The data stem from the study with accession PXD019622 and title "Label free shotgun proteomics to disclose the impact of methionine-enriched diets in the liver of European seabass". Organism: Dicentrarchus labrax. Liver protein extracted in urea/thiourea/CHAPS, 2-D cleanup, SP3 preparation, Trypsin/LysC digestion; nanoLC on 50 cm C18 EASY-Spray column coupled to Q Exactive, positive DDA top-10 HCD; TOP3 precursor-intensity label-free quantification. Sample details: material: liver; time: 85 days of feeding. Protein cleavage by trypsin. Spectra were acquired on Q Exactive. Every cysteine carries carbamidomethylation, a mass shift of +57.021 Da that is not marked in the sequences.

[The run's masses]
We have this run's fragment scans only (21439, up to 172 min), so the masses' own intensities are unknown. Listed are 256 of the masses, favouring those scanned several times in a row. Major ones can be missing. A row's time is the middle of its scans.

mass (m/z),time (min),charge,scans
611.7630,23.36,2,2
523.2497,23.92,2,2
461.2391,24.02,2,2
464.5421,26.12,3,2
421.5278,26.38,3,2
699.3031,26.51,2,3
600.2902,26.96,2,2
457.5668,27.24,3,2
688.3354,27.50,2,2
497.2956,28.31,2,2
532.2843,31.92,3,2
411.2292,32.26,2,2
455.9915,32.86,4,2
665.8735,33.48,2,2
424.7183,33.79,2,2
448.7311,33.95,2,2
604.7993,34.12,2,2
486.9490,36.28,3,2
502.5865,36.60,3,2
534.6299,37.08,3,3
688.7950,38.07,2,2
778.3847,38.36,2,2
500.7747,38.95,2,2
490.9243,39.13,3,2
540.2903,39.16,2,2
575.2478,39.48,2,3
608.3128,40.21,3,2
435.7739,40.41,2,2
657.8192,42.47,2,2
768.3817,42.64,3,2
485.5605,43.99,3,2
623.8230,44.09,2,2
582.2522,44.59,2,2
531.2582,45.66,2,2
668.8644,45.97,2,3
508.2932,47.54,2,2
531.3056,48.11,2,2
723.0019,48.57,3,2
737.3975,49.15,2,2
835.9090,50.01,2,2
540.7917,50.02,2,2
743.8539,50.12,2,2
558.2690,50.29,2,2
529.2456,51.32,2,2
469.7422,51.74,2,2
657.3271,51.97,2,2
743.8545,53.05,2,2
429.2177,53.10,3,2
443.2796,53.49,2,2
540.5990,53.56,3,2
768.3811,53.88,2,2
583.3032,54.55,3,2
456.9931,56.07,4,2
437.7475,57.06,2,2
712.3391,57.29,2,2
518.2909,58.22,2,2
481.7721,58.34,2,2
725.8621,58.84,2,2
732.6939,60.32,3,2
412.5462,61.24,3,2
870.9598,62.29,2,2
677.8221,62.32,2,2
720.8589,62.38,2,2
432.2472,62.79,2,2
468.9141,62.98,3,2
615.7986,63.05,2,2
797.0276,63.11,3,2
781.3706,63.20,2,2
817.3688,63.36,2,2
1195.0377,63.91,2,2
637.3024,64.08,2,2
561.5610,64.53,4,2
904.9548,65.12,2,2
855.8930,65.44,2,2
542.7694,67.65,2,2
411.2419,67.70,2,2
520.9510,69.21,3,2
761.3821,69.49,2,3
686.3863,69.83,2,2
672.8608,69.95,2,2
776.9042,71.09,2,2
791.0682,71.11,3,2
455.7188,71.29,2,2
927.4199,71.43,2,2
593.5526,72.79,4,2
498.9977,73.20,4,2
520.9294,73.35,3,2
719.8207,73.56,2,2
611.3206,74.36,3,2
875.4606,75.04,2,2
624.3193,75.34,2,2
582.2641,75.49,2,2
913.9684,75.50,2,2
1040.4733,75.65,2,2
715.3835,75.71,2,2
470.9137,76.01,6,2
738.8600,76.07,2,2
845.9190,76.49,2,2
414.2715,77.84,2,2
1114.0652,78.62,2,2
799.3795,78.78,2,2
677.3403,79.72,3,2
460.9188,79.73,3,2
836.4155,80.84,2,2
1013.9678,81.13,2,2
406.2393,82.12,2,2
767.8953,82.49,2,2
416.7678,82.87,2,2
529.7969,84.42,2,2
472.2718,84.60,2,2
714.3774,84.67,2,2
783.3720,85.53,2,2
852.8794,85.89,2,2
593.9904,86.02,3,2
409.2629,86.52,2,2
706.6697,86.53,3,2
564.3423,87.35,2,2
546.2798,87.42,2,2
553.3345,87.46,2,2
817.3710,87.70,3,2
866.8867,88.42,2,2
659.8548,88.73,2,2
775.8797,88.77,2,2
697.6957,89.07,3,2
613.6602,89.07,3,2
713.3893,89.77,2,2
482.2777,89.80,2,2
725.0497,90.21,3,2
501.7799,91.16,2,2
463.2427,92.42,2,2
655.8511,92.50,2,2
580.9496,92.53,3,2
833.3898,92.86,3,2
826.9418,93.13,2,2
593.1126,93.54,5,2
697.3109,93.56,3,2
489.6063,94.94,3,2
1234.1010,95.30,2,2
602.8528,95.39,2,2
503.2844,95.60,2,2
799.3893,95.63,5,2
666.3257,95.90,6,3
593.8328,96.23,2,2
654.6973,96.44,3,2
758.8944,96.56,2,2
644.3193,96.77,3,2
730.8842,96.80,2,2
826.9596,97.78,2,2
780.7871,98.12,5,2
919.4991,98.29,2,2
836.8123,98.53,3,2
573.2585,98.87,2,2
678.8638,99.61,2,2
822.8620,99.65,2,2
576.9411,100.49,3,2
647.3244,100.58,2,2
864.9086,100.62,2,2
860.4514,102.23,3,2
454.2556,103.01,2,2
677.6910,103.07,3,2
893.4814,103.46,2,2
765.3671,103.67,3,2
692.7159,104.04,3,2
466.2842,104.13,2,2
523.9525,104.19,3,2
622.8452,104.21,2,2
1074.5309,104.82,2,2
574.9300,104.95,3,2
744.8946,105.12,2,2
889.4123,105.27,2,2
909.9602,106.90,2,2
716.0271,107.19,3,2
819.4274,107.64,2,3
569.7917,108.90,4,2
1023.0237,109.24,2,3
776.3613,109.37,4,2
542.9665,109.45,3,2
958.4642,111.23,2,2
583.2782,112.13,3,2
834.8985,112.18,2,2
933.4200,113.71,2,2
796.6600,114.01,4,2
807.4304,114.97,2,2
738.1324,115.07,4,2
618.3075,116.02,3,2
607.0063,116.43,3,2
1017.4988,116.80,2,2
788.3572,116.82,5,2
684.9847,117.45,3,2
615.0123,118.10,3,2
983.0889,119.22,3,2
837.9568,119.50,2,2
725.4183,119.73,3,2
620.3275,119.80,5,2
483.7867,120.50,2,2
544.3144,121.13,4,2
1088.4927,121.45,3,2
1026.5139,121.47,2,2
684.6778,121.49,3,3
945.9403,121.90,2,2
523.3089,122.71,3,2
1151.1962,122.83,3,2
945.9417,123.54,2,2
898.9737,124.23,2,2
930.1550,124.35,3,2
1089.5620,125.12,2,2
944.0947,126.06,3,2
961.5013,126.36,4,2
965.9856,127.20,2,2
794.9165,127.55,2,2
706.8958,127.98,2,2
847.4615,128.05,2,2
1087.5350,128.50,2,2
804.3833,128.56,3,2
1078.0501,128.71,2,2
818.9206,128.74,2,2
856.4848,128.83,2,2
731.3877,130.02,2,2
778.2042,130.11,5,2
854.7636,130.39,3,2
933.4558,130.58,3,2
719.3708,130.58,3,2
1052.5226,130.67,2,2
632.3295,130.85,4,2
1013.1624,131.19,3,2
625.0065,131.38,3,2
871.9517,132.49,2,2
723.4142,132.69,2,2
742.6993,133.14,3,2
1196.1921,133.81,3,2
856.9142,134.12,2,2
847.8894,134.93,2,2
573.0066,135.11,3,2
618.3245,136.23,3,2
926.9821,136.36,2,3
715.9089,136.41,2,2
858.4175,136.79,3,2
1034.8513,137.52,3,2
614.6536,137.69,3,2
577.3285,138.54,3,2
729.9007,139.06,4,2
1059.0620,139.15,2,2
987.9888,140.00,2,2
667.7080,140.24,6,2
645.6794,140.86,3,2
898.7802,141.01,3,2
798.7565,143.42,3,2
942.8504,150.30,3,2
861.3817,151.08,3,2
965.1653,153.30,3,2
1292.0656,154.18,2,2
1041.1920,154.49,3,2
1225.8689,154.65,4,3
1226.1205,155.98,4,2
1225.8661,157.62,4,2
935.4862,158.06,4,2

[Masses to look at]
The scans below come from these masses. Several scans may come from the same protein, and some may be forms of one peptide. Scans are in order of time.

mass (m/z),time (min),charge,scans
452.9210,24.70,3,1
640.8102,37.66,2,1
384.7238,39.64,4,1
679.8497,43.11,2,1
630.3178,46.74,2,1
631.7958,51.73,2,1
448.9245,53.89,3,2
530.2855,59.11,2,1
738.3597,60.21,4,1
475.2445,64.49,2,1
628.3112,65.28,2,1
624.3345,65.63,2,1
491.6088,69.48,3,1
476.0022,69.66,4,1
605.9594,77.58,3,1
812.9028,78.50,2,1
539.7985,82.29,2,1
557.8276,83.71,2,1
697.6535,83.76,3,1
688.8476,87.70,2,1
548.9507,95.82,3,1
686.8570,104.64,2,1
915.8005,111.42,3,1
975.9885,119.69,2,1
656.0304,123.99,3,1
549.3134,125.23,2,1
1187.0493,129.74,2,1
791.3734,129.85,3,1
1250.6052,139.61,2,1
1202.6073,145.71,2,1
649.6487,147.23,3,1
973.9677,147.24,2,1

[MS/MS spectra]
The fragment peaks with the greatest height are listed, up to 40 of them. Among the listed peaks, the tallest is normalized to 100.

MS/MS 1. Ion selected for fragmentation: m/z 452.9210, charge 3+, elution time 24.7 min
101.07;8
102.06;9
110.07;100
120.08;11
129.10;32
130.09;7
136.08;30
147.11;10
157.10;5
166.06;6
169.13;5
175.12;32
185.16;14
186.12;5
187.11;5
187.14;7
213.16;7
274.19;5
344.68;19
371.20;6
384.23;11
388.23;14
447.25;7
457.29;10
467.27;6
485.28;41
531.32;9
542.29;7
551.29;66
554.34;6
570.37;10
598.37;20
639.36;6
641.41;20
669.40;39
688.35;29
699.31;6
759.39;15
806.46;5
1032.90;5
Candidate peptides:
- RLNTLAHYNVR (confidence 65%)
- RINTLAHYNVR (confidence 30%)
Fragment ions for the first candidate:
  110.07 immonium H
  551.29 y4
  485.28 b4
  669.40 b6
  175.12 y1
  136.08 immonium Y
  688.35 y5
  641.41 a6
  598.37 b5
  344.68 y5^2
  759.39 y6
  388.23 y3
  384.23 b3
  570.37 a5
  457.29 a4
  542.29 b9^2
  447.25 parent-NH3^3
  467.27 b4-H2O
  371.20 y3-NH3
  806.46 b7
  274.19 y2

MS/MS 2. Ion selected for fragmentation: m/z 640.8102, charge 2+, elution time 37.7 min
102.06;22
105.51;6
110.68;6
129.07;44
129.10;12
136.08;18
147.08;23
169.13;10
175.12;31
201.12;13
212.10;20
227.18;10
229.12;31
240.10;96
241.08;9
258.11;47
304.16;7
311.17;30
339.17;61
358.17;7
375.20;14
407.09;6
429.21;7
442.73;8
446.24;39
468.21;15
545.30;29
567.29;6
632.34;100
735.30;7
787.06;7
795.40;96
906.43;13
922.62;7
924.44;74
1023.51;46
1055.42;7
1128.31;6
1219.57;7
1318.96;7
Candidate peptides:
- EQVEYSVAAER (confidence 99%)
Fragment ions:
  632.34 y6
  240.10 b2-H2O
  795.40 y7
  924.44 y8
  339.17 b3-H2O
  258.11 b2
  1023.51 y9
  446.24 y4
  175.12 y1
  229.12 VE internal
  545.30 y5
  102.06 a1
  136.08 immonium Y
  468.21 b4-H2O
  375.20 y3
  201.12 VE-CO internal
  906.43 b8
  241.08 b2-NH3
  429.21 y4-NH3
  304.16 y2
  358.17 y3-NH3
  567.29 y10-H2O^2

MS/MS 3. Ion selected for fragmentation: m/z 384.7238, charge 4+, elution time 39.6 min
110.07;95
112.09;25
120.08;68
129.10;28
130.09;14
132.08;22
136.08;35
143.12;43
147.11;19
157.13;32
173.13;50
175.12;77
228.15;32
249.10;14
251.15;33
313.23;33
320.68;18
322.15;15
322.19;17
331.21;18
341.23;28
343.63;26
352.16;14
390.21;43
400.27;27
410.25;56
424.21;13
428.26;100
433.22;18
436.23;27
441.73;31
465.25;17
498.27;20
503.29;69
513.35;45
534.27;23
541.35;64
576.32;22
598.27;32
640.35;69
Candidate peptides:
- RALSLLNQHLNTR (confidence 99%)
Fragment ions:
  428.26 b4
  110.07 immonium H
  175.12 y1
  503.29 y4
  640.35 y5
  541.35 b5
  410.25 b4-H2O
  513.35 a5
  390.21 y3
  251.15 HL internal
  313.23 a3
  228.15 b2
  441.73 y7^2
  341.23 b3
  400.27 a4
  112.09 immonium R-NH3
  498.27 y8^2
  320.68 y5^2
  433.22 y7-NH3^2

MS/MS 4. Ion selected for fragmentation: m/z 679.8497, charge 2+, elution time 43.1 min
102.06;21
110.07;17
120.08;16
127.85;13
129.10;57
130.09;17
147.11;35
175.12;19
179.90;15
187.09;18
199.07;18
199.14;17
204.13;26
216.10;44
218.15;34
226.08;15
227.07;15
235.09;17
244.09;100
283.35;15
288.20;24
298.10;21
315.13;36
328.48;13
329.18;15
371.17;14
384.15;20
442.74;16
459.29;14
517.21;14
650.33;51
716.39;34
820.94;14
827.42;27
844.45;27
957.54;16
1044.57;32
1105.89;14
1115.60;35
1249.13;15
Candidate peptides:
- NEASLQEQLQAK (confidence 99%)
Fragment ions:
  244.09 b2
  129.10 y1-H2O
  216.10 a2
  315.13 b3
  1115.60 y10
  147.11 y1
  218.15 y2
  716.39 y6
  1044.57 y9
  844.45 y7
  827.42 y7-NH3
  102.06 immonium E
  298.10 b3-NH3
  384.15 b4-H2O
  130.09 y1-NH3
  957.54 y8
  226.08 b2-H2O
  329.18 y3-NH3
  227.07 b2-NH3
  459.29 y4

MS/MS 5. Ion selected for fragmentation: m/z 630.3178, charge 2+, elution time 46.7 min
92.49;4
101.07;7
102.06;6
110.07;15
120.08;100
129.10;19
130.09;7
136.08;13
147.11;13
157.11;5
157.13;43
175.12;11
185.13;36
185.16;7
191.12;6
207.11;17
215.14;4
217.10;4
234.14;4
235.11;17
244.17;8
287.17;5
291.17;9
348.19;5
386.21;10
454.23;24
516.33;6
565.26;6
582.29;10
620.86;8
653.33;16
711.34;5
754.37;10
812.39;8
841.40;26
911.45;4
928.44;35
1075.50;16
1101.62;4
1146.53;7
Candidate peptides:
- LAFSSTAQYGSK (confidence 99%)
Fragment ions:
  120.08 immonium F
  157.13 a2
  185.13 b2
  928.44 y9
  841.40 y8
  454.23 y4
  129.10 y1-H2O
  235.11 FS internal
  207.11 FS-CO internal
  653.33 y6
  1075.50 y10
  136.08 immonium Y
  147.11 y1
  582.29 y5
  754.37 y7
  291.17 y3
  101.07 immonium Q
  130.09 y1-NH3
  1146.53 y11
  565.26 y5-NH3
  217.10 FS-H2O internal
  234.14 y2

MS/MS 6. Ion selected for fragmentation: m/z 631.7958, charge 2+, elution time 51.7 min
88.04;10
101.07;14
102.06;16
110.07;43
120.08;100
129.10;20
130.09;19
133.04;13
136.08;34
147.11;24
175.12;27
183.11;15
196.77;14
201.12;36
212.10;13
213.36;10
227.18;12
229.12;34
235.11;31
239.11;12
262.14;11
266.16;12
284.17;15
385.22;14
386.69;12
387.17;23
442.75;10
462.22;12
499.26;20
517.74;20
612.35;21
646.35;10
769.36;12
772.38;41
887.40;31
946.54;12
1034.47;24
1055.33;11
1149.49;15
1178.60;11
Candidate peptides:
- IDFDCLNTHK (confidence 99%)
Fragment ions:
  120.08 immonium F
  110.07 immonium H
  772.38 y6
  201.12 a2
  229.12 b2
  887.40 y7
  1034.47 y8
  147.11 y1
  612.35 y5
  129.10 y1-H2O
  499.26 y4
  517.74 y8^2
  130.09 y1-NH3
  284.17 y2
  1149.49 y9
  385.22 y3
  133.04 immonium C(cam)
  266.16 y2-H2O
  386.69 y6^2
  239.11 TH internal
  88.04 immonium D

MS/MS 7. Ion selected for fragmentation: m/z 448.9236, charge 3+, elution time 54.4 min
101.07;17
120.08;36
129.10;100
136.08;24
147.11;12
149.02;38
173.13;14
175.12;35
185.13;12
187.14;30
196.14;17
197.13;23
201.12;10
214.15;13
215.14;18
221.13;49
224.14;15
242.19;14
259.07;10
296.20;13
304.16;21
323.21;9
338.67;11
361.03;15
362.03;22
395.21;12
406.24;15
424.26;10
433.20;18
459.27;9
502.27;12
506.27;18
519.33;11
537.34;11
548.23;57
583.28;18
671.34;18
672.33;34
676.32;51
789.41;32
Candidate peptides: unassigned

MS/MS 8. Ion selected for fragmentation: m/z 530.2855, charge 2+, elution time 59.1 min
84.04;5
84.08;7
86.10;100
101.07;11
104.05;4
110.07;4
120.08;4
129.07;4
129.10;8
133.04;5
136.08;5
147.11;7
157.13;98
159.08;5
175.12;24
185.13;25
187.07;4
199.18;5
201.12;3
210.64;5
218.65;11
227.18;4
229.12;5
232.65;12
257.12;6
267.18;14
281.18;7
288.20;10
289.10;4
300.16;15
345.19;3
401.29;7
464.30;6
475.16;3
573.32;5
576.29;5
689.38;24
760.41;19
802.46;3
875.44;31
Candidate peptides:
- ALDACQIIR (confidence 99%)
Fragment ions:
  86.10 immonium L/I
  157.13 a2
  875.44 y7
  185.13 b2
  689.38 y5
  175.12 y1
  760.41 y6
  300.16 b3
  101.07 immonium Q
  288.20 y2
  401.29 y3
  199.18 II-CO internal
  229.12 LD internal
  133.04 immonium C(cam)
  159.08 DA-CO internal
  84.04 immonium Q-NH3
  227.18 II internal
  289.10 CQ internal
  187.07 DA internal
  201.12 LD-CO internal
  345.19 y5^2
  475.16 DACQ internal

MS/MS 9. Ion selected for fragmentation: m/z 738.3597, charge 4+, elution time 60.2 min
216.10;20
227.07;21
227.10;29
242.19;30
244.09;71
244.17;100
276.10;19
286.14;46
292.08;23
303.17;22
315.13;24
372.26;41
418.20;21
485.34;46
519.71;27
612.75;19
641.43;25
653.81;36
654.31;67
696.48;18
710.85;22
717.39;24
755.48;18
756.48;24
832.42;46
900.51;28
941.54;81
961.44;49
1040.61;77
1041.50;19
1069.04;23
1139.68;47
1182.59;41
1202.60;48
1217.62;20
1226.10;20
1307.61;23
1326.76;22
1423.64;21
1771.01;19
Candidate peptides:
- VADQSSPEDDQSTHQWVVGENGVLKPK (confidence 90%)
Fragment ions:
  244.17 y2
  941.54 y9
  1040.61 y10
  1139.68 y11
  485.34 y4
  286.14 b3
  372.26 y3
  641.43 y6
  315.13 ADQ internal
  1069.04 y19^2
  755.48 y7

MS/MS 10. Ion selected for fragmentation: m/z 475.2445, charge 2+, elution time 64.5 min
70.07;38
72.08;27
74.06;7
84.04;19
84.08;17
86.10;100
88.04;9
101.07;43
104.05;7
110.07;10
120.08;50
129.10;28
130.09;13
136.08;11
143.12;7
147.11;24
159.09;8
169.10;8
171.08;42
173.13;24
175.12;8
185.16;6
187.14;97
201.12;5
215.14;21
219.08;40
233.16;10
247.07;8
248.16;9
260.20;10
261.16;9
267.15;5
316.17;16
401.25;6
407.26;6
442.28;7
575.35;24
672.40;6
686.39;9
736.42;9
Candidate peptides:
- DMQPAFIK (confidence 98%)
Fragment ions:
  86.10 immonium L/I
  120.08 immonium F
  101.07 immonium Q
  219.08 a2
  70.07 immonium P
  129.10 y1-H2O
  147.11 y1
  575.35 y5
  84.04 immonium Q-NH3
  84.08 immonium K-NH3
  316.17 PAF internal
  130.09 y1-NH3
  233.16 FI-CO internal
  260.20 y2
  686.39 y6-NH3
  88.04 a1
  261.16 FI internal
  247.07 b2
  169.10 PA internal
  104.05 immonium M
  407.26 y3

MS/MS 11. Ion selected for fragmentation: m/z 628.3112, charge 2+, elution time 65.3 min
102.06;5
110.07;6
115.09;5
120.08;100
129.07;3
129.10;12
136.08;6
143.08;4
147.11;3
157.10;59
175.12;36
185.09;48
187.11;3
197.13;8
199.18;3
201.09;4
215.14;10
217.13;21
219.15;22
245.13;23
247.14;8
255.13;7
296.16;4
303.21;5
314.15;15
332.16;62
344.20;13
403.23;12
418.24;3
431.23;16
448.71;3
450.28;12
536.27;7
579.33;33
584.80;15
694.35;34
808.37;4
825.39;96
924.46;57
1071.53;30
Candidate peptides:
- SPFVMDEFKR (confidence 99%)
Fragment ions:
  120.08 immonium F
  825.39 y6
  332.16 b3
  157.10 a2
  924.46 y7
  185.09 b2
  175.12 y1
  694.35 y5
  579.33 y4
  1071.53 y8
  245.13 PF internal
  219.15 FV-CO internal
  217.13 PF-CO internal
  431.23 b4
  584.80 y9^2
  314.15 b3-H2O
  344.20 PFV internal
  450.28 y3
  403.23 a4
  247.14 FV internal
  536.27 y8^2
  303.21 y2
  102.06 immonium E
  808.37 y6-NH3

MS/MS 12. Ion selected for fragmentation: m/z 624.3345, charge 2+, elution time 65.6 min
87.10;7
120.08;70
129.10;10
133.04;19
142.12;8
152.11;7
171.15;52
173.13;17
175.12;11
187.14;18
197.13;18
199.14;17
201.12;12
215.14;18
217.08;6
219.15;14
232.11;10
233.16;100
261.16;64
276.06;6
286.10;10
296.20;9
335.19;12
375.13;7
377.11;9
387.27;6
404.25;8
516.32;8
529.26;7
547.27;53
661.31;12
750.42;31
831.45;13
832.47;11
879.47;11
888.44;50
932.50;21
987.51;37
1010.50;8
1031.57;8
Candidate peptides:
- IFVGGLNPDTSK (confidence 90%)
Fragment ions:
  233.16 a2
  120.08 immonium F
  261.16 b2
  547.27 y5
  888.44 y9
  987.51 y10
  335.19 y3
  661.31 y6
  129.10 y1-H2O
  529.26 y5-H2O
  217.08 DT internal

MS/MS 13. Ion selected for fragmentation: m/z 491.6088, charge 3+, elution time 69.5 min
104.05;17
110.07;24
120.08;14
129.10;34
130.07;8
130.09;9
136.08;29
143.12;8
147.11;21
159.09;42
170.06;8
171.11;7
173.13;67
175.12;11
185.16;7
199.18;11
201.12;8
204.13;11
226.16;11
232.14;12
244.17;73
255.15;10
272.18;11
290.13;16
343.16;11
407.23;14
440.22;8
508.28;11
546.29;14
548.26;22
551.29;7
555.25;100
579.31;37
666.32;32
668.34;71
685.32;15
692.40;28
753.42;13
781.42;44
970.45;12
Candidate peptides:
- ARPDDILIATYPK (confidence 99%)
Fragment ions:
  555.25 b5
  244.17 y2
  668.34 b6
  781.42 b7
  579.31 y5
  129.10 y1-H2O
  136.08 immonium Y
  692.40 y6
  147.11 y1
  407.23 y3
  753.42 a7
  226.16 y2-H2O
  508.28 y4
  130.09 y1-NH3
  440.22 b4

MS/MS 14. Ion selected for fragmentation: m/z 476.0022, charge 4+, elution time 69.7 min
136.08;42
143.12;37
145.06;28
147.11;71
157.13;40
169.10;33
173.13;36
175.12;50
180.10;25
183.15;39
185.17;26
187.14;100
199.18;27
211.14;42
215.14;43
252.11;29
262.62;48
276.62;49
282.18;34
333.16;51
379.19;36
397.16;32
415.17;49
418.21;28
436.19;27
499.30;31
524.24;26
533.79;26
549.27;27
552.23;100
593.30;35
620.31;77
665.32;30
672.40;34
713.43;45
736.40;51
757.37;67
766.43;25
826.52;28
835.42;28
Candidate peptides:
- HNYHLVAPLVHALCEK (confidence 99%)
Fragment ions:
  552.23 b4
  620.31 y5
  147.11 y1
  757.37 y6
  333.16 b5^2
  276.62 b4^2
  415.17 b3
  211.14 PL internal
  136.08 immonium Y
  183.15 PL-CO internal
  379.19 y6^2
  282.18 APL internal
  169.10 AP internal
  397.16 b3-H2O
  665.32 b5
  252.11 b2
  418.21 b7^2
  835.42 b7
  549.27 y4
  436.19 y3
  524.24 a4
  533.79 y9^2

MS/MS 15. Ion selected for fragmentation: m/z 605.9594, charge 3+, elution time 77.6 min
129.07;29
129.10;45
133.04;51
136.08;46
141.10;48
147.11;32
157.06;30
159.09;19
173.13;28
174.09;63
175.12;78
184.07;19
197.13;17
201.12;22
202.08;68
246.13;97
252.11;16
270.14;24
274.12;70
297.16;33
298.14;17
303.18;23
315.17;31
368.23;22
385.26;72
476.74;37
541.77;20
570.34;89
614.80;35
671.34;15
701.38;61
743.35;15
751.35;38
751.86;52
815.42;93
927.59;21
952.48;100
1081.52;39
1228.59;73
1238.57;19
Candidate peptides:
- NSICIFEHNMGQPLR (confidence 99%)
Fragment ions:
  952.48 y8
  246.13 IC-CO internal
  815.42 y7
  570.34 y5
  175.12 y1
  1228.59 y10
  385.26 y3
  274.12 IC internal
  202.08 b2
  174.09 a2
  701.38 y6
  751.86 y12^2 M+1
  133.04 immonium C(cam)
  1081.52 y9
  751.35 y12^2
  476.74 y8^2
  614.80 y10^2
  297.16 b3-H2O
  315.17 b3
  173.13 SI-CO internal
  368.23 y3-NH3
  201.12 SI internal
  184.07 b2-H2O
  298.14 b3-NH3
  252.11 HN internal
  671.34 y11^2

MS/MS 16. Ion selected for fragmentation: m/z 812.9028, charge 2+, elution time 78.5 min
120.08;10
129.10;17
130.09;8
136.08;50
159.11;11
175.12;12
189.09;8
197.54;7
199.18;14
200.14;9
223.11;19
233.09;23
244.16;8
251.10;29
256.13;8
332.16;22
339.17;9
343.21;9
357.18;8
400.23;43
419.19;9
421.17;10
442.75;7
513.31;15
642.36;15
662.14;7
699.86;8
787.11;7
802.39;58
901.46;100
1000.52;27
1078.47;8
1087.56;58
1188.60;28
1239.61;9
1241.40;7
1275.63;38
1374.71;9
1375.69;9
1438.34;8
Candidate peptides:
- YSVSTSVVCEIGPAR (confidence 99%)
Fragment ions:
  901.46 y8
  1087.56 y10
  802.39 y7
  136.08 immonium Y
  400.23 y4
  1275.63 y12
  251.10 b2
  1188.60 y11
  1000.52 y9
  233.09 b2-H2O
  332.16 b3-H2O
  223.11 a2
  513.31 y5
  642.36 y6
  175.12 y1
  1374.71 y13
  343.21 y3
  419.19 b4-H2O
  189.09 ST internal

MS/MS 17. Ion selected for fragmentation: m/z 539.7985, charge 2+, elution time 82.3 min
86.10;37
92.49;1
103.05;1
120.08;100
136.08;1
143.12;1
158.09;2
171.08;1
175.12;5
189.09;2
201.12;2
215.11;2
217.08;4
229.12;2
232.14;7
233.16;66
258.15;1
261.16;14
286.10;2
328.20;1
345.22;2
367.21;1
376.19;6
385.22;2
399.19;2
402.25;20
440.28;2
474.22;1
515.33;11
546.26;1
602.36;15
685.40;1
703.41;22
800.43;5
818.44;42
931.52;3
Candidate peptides:
- FLDTSIGIGR (confidence 99%)
Fragment ions:
  120.08 immonium F
  233.16 a2
  818.44 y8
  86.10 immonium L/I
  703.41 y7
  402.25 y4
  602.36 y6
  261.16 b2
  515.33 y5
  232.14 y2
  376.19 b3
  800.43 y8-H2O
  175.12 y1
  217.08 DT internal
  931.52 y9
  215.11 y2-NH3
  385.22 y4-NH3
  229.12 LD internal
  345.22 y3
  158.09 y1-NH3
  189.09 TS internal
  201.12 SI internal
  258.15 SIG internal
  171.08 TS-H2O internal
  685.40 y7-H2O
  328.20 y3-NH3
  546.26 b5-H2O

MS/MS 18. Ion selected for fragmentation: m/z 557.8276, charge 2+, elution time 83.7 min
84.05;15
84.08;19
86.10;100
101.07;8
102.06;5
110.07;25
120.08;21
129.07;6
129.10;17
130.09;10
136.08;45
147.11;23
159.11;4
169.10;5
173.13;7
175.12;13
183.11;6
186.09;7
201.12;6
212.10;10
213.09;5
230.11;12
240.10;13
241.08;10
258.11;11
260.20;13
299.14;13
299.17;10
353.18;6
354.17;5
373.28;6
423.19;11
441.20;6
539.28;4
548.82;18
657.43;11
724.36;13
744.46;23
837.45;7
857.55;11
Candidate peptides:
- QELSVGQLLK (confidence 99%)
Fragment ions:
  86.10 immonium L/I
  147.11 y1
  744.46 y7
  84.08 immonium K-NH3
  548.82 parent-H2O^2
  129.10 y1-H2O
  84.05 immonium E-H2O
  240.10 b2-H2O
  724.36 b7-H2O
  260.20 y2
  230.11 a2
  657.43 y6
  857.55 y8
  258.11 b2
  299.17 GQL internal
  130.09 y1-NH3
  241.08 b2-NH3
  101.07 a1
  837.45 b8-H2O
  186.09 GQ internal
  173.13 LS-CO internal
  201.12 LS internal
  353.18 b3-H2O
  183.11 LS-H2O internal
  373.28 y3
  441.20 b4-NH3
  102.06 immonium E
  354.17 b3-NH3
  539.28 b5-H2O

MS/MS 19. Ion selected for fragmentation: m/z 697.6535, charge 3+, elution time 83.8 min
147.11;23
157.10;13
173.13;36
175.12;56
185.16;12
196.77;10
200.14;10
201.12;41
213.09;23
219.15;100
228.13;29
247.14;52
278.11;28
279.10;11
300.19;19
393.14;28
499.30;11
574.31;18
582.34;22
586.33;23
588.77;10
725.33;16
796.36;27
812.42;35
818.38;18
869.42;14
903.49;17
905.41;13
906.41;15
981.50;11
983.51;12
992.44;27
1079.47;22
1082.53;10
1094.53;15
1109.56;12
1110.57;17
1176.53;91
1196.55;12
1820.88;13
Candidate peptides:
- FVINYDYPSSSEDYVHR (confidence 99%)
Fragment ions:
  219.15 a2
  1176.53 y10
  175.12 y1
  247.14 b2
  228.13 IN internal
  393.14 NYD internal
  278.11 NY internal
  992.44 y8
  1079.47 y9
  574.31 y4
  818.38 y6
  906.41 y7 M+1
  905.41 y7
  279.10 YD internal
  588.77 y10^2
  200.14 IN-CO internal

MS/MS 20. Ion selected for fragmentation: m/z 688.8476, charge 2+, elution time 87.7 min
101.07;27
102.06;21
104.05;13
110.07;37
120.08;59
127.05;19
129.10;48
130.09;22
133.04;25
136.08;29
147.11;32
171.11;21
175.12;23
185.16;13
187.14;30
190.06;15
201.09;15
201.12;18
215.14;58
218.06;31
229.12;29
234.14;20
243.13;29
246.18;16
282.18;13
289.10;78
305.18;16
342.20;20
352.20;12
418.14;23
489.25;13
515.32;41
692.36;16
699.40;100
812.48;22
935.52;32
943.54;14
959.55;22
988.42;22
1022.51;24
Candidate peptides:
- CGAEFLPSPLASK (confidence 99%)
Fragment ions:
  699.40 y7
  289.10 b3
  120.08 immonium F
  129.10 y1-H2O
  515.32 y5
  147.11 y1
  218.06 b2
  133.04 a1
  418.14 b4
  130.09 y1-NH3
  812.48 y8
  959.55 y9
  102.06 immonium E
  234.14 y2
  305.18 y3
  190.06 a2
  201.09 AE internal
  282.18 PLA internal

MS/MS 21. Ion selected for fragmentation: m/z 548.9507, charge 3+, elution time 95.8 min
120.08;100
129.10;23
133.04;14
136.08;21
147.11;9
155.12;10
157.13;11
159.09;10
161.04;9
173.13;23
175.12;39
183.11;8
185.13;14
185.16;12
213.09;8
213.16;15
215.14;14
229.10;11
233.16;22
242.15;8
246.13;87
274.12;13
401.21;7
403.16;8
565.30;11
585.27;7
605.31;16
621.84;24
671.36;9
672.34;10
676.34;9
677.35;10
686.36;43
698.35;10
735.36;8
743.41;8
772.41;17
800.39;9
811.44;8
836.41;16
Candidate peptides:
- CLELQALLEDERR (confidence 90%)
Fragment ions:
  246.13 a2
  686.36 y11^2
  175.12 y1
  621.84 y10^2
  133.04 a1
  274.12 b2
  565.30 y9^2
  677.35 y11-H2O^2
  800.39 y6-NH3
  403.16 b3

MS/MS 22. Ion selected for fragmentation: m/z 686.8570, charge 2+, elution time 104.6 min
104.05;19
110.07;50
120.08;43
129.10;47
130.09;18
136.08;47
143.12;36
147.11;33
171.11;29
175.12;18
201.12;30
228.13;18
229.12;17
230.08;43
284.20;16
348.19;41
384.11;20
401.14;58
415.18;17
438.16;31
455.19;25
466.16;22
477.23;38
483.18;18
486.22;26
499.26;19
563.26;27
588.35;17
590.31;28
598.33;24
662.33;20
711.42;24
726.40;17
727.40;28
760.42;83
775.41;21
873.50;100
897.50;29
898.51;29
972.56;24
Candidate peptides:
- DNNGVIGLLESNK (confidence 99%)
Fragment ions:
  873.50 y8
  760.42 y7
  401.14 b4
  129.10 y1-H2O
  230.08 b2
  348.19 y3
  477.23 y4
  143.12 IG-CO internal
  147.11 y1
  171.11 IG internal
  590.31 y5
  972.56 y9
  384.11 b4-NH3
  130.09 y1-NH3
  483.18 b5-NH3
  284.20 IGL internal

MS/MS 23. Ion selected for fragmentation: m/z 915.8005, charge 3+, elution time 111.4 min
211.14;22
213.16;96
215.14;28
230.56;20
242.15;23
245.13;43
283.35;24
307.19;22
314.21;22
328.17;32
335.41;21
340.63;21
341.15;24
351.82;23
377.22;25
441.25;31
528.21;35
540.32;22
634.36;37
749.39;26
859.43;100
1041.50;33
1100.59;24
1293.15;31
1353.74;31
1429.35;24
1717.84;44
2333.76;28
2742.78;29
Candidate peptides:
- VLMLTLQNDPPCLETGITDKEMVK (confidence 60%)
- something unlisted (confidence 40%)
Fragment ions:
  859.43 y15^2
  213.16 b2
  1717.84 y15
  634.36 y5
  749.39 y6
  377.22 y3
  540.32 b5-H2O

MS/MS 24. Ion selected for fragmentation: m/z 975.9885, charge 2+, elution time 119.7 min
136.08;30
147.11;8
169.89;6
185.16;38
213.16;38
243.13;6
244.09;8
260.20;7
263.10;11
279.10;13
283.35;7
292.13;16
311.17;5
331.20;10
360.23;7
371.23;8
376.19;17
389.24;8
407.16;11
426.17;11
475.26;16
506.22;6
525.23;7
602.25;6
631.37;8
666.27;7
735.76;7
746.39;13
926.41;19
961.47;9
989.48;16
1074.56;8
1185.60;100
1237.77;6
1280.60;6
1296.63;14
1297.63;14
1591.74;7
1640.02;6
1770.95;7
Candidate peptides:
- VLFDYQPVNEDELELK (confidence 99%)
Fragment ions:
  1185.60 y10
  213.16 b2
  185.16 a2
  136.08 immonium Y
  376.19 LFD internal
  292.13 YQ internal
  989.48 y8
  475.26 b4
  1297.63 y11-NH3 M+1
  1296.63 y11-NH3
  279.10 DY internal
  746.39 y6
  426.17 FDY internal
  263.10 FD internal
  407.16 DYQ internal
  147.11 y1
  244.09 NE internal
  371.23 y3-H2O
  631.37 y5
  389.24 y3
  260.20 y2
  360.23 b3
  1591.74 y13
  243.13 EL internal
  311.17 PVN internal

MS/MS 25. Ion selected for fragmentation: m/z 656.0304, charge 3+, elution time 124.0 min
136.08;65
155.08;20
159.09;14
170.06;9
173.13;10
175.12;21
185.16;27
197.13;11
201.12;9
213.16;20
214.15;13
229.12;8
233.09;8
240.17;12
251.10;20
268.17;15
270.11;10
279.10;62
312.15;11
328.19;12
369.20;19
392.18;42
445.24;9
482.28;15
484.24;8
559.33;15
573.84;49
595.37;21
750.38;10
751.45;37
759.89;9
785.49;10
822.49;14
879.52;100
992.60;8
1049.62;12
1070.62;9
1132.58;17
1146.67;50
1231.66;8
Candidate peptides:
- YDLVLTDPGIGAGVLLGHR (confidence 99%)
Fragment ions:
  879.52 y9
  136.08 immonium Y
  279.10 b2
  1146.67 y12
  573.84 y12^2
  392.18 b3
  751.45 y7
  185.16 LV-CO internal
  175.12 y1
  595.37 y5
  213.16 LV internal
  251.10 a2
  155.08 PG internal
  369.20 y3
  268.17 PGI internal
  482.28 y4
  822.49 y8
  328.19 DLV internal
  1049.62 y11
  270.11 DPG internal
  201.12 DL-CO internal
  229.12 DL internal
  992.60 y10

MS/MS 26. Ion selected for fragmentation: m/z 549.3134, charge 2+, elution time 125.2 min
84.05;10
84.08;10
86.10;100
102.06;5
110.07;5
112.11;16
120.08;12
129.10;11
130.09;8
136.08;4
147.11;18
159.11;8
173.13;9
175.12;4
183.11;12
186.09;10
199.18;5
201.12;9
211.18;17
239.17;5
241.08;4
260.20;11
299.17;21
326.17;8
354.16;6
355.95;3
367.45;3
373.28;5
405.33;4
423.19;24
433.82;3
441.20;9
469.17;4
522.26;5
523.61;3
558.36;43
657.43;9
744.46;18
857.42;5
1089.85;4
Against scan 18, the neutral mass is about 17.03 Da lighter. The peaks in common include that scan's y1, y2, y3, y6 and y7. Shifted by that mass: that scan's b2 to 241.08.
Candidate peptides:
- [Gln->pyro-Glu]-QELSVGQLLK (confidence 99%)
Fragment ions:
  86.10 immonium L/I
  558.36 y5
  423.19 b4-H2O
  299.17 GQL internal
  744.46 y7
  147.11 y1
  183.11 LS-H2O internal
  129.10 y1-H2O
  260.20 y2
  186.09 GQ internal
  84.08 immonium K-NH3
  84.05 a1
  201.12 LS internal
  657.43 y6
  441.20 b4
  173.13 LS-CO internal
  130.09 y1-NH3
  326.17 a3
  354.16 b3
  373.28 y3
  522.26 b5-H2O
  102.06 immonium E
  241.08 b2

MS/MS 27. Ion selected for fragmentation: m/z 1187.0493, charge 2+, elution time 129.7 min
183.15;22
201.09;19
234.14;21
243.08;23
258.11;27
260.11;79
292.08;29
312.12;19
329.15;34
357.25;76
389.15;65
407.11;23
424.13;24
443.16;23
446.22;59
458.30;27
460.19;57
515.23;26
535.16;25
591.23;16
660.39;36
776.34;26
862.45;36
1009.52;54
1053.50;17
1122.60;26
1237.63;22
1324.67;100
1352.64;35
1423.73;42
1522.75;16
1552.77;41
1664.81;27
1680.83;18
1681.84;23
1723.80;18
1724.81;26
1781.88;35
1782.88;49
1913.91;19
Candidate peptides:
- MQEAMTQEVSDIFSDTTTPIK with an M+1 precursor (confidence 75%)
- MQEAMTQ[Deamidated]EVSDIFSDTTTPIK (confidence 15%)
Fragment ions for the first candidate:
  1324.67 y12
  260.11 b2
  357.25 y3
  389.15 b3
  460.19 b4
  1009.52 y9
  1782.88 y16 M+1
  1423.73 y13
  1552.77 y14
  862.45 y8
  660.39 y6
  1781.88 y16
  329.15 QEA internal
  458.30 y4
  258.11 QE internal
  1122.60 y10
  443.16 b4-NH3
  243.08 b2-NH3
  1681.84 y15 M+1
  1237.63 y11
  201.09 EA internal
  1680.83 y15
  591.23 b5

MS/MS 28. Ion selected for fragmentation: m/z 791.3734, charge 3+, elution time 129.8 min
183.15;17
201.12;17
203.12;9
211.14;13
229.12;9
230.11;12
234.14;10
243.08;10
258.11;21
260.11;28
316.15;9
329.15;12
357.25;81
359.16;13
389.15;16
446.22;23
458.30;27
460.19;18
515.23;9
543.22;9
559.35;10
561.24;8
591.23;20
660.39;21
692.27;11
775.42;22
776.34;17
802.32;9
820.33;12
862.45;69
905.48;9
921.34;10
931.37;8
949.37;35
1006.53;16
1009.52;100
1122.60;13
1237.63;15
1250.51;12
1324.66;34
Candidate peptides:
- MQEAMTQEVSDIFSDTTTPIK (confidence 99%)
Fragment ions:
  1009.52 y9
  357.25 y3
  862.45 y8
  949.37 b8
  1324.66 y12
  260.11 b2
  458.30 y4
  775.42 y7
  660.39 y6
  258.11 QE internal
  591.23 b5
  460.19 b4
  183.15 PI-CO internal
  201.12 EV-CO internal
  389.15 b3
  1237.63 y11
  359.16 TQE internal
  211.14 PI internal
  1122.60 y10
  820.33 b7
  230.11 TQ internal
  329.15 QEA internal
  1250.51 b11
  692.27 b6
  559.35 y5
  243.08 b2-NH3
  316.15 EVS internal
  229.12 EV internal
  802.32 b7-H2O
  931.37 b8-H2O

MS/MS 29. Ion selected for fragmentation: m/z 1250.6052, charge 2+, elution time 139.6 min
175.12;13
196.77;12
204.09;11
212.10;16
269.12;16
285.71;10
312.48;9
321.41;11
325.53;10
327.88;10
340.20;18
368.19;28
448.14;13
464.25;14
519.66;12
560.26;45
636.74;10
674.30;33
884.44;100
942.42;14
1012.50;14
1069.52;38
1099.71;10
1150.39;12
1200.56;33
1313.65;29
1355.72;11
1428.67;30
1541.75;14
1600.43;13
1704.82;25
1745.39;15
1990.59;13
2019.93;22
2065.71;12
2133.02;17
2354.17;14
Candidate peptides:
- GPNVLAEDYLDIMGQPINPQCR (confidence 99%)
Fragment ions:
  884.44 y7
  560.26 y4
  1069.52 y9
  674.30 y5
  1200.56 y10
  1428.67 y12
  1313.65 y11
  368.19 b4
  1704.82 y14
  2019.93 y17
  340.20 a4
  2133.02 y18
  269.12 b3
  212.10 PN internal
  1541.75 y13
  1012.50 y8
  942.42 b9-NH3
  464.25 b5-NH3
  175.12 y1

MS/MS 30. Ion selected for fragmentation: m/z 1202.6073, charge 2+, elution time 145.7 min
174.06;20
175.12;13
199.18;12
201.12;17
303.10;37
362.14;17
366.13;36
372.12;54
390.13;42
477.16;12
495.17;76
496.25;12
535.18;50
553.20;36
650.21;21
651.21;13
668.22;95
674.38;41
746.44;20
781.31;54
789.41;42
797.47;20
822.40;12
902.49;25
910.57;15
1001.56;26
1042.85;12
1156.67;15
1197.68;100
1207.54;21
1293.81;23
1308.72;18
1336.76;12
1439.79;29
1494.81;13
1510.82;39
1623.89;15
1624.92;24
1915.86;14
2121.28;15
Candidate peptides:
- [Acetyl]-MESYDILANQPVVIDNGSGVIK (confidence 99%)
Fragment ions:
  1197.68 y12
  668.22 b5
  495.17 ESYD internal
  781.31 b6
  372.12 b3-H2O
  535.18 b4-H2O
  789.41 y8
  390.13 b3
  674.38 y7
  1510.82 y15
  303.10 b2
  366.13 SYD internal
  553.20 b4
  1439.79 y14
  1001.56 y10
  902.49 y9
  1207.54 b10
  650.21 b5-H2O
  174.06 b1
  1308.72 y13-NH3
  362.14 a3

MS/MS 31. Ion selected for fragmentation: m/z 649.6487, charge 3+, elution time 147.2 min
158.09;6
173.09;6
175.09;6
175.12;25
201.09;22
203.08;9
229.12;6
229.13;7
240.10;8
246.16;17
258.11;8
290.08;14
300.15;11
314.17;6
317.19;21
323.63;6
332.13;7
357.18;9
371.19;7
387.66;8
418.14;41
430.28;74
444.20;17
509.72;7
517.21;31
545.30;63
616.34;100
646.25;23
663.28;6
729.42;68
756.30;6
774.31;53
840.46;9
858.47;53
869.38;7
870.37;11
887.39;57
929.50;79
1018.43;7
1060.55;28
Candidate peptides:
- CEQVEQLMAELADLAAR (confidence 99%)
Fragment ions:
  616.34 y6
  929.50 y9
  430.28 y4
  729.42 y7
  545.30 y5
  887.39 b7
  858.47 y8
  774.31 b6
  418.14 b3
  517.21 b4
  1060.55 y10
  175.12 y1
  646.25 b5
  201.09 AE internal
  317.19 y3
  246.16 y2
  290.08 b2
  870.37 b7-NH3
  300.15 LAD internal
  203.08 MA internal
  357.18 EQV internal
  840.46 y8-H2O
  240.10 EQ-H2O internal
  258.11 EQ internal
  869.38 b7-H2O
  332.13 MAE internal
  229.13 y2-NH3
  371.19 EQL internal
  1018.43 b8
  314.17 AEL internal
  756.30 b6-H2O
  158.09 y1-NH3
  229.12 VE internal
  173.09 AE-CO internal
  175.09 MA-CO internal

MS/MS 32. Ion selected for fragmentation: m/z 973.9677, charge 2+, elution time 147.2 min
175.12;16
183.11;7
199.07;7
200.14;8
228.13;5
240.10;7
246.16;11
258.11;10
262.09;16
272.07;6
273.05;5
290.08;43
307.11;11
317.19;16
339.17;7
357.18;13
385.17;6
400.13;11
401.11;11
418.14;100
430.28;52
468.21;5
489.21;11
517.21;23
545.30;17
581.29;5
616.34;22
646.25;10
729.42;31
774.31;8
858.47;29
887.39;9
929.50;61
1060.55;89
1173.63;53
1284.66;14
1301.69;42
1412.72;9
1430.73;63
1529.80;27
The same neutral mass as scan 31, in a different charge state and at about the same time. The peaks in common include that scan's y3, y4, y5, y6, y7, y8, y9 and y10.
Candidate peptides:
- CEQVEQLMAELADLAAR (confidence 99%)
Fragment ions:
  418.14 b3
  1060.55 y10
  1430.73 y13
  929.50 y9
  1173.63 y11
  430.28 y4
  290.08 b2
  1301.69 y12
  729.42 y7
  858.47 y8
  1529.80 y14
  517.21 b4
  616.34 y6
  545.30 y5
  175.12 y1
  317.19 y3
  262.09 a2
  1284.66 y12-NH3
  357.18 EQV internal
  400.13 b3-H2O
  489.21 a4
  401.11 b3-NH3
  246.16 y2
  646.25 b5
  258.11 EQ internal
  887.39 b7
  1412.72 y13-H2O
  200.14 QV-CO internal
  774.31 b6
  240.10 EQ-H2O internal
  339.17 EQV-H2O internal
  272.07 b2-H2O
  228.13 QV internal

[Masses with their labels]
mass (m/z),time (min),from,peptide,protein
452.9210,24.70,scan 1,RLNTLAHYNVR (I or L uncertain),"Plexin b2a, tandem duplicate 1 (A0A8C4EG40)"
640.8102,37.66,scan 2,EQVEYSVAAER,acot11a
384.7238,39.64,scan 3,RALSLLNQHLNTR,eef1g
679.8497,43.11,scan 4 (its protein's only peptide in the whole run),NEASLQEQLQAK,fyco1a (rests on one peptide)
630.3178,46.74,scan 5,LAFSSTAQYGSK,Mitochondrial-processing peptidase subunit alpha (A0A8P4GHV4)
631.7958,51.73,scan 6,IDFDCLNTHK,Dehydrogenase/reductase (SDR family) member 13b.1 (A0A8C4E8Y3)
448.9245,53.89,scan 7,no label,-
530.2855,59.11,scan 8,ALDACQIIR,pudp
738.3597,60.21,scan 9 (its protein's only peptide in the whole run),VADQSSPEDDQSTHQWVVGENGVLKPK,ppp1r1b (rests on one peptide)
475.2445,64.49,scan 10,DMQPAFIK,Vinculin (A0A8P4KPX5)
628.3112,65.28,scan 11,SPFVMDEFKR,eef1g
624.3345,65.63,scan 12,IFVGGLNPDTSK,Heterogeneous nuclear ribonucleoprotein A/B (A0A8C4FFV7)
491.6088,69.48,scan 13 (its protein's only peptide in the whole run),ARPDDILIATYPK,Sulfotransferase (A0A8C4ESE3) (rests on one peptide)
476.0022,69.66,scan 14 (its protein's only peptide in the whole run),HNYHLVAPLVHALCEK,FaDsD (rests on one peptide)
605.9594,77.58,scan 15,NSICIFEHNMGQPLR,aoc2
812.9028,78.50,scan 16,YSVSTSVVCEIGPAR,"Plexin b2a, tandem duplicate 1 (A0A8C4EG40)"
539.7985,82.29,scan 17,FLDTSIGIGR,aoc2
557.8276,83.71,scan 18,QELSVGQLLK,acot11a
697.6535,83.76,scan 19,FVINYDYPSSSEDYVHR,RNA helicase (A0A8C4HBW8)
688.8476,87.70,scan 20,CGAEFLPSPLASK,"Plexin b2a, tandem duplicate 1 (A0A8C4EG40)"
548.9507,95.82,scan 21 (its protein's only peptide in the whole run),CLELQALLEDERR,slmapa (rests on one peptide)
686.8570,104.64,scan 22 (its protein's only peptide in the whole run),DNNGVIGLLESNK,Regulator of chromosome condensation 1 (A0A8C4HCI0) (rests on one peptide)
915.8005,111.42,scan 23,VLMLTLQNDPPCLETGITDKEMVK (uncertain),"non-specific serine/threonine protein kinase (A0A8C4NXI9), if the peptide is right"
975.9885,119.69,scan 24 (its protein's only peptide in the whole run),VLFDYQPVNEDELELK,Osteoclast-stimulating factor 1 (A0A8C4GUI1) (rests on one peptide)
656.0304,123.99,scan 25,YDLVLTDPGIGAGVLLGHR,a variant or close relative of UDP-glucuronosyltransferase (A0A8P4K1H8)
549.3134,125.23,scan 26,[Gln->pyro-Glu]-QELSVGQLLK,acot11a
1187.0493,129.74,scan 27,MQEAMTQEVSDIFSDTTTPIK with an M+1 precursor (uncertain),Vinculin (A0A8P4KPX5)
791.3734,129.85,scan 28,MQEAMTQEVSDIFSDTTTPIK,Vinculin (A0A8P4KPX5)
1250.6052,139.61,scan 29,GPNVLAEDYLDIMGQPINPQCR,atp6v1ba
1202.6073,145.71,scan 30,[Acetyl]-MESYDILANQPVVIDNGSGVIK,actr1b
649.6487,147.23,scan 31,CEQVEQLMAELADLAAR,Vinculin (A0A8P4KPX5)
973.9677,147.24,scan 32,CEQVEQLMAELADLAAR,Vinculin (A0A8P4KPX5)

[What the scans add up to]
- Scans 1, 16 and 20: 3 peptides of Plexin b2a, tandem duplicate 1 (LOC127358667, A0A8C4EG40). These scans cover residues 383-395, 880-894 and 1570-1580 of its 1865 residues.
- Scans 2, 18 and 26: 2 peptides of Acyl-coenzyme A thioesterase 11 (acot11a, A0A8C4D5Q0). These scans cover residues 52-61 and 162-172 of its 619 residues.
- Scans 3 and 11: 2 peptides of Eukaryotic translation elongation factor 1 gamma (eef1g, A0A8C4F435). These scans cover residues 137-149 and 289-298 of its 440 residues.
- Scans 10, 27, 28, 31 and 32: 3 peptides of Vinculin (LOC127373107, A0A8P4KPX5). These scans cover residues 73-80, 545-561 and 587-607 of its 1066 residues.
- Scans 15 and 17: 2 peptides of Amine oxidase (aoc2, A0A8C4DNA7). These scans cover residues 371-380 and 414-428 of its 754 residues.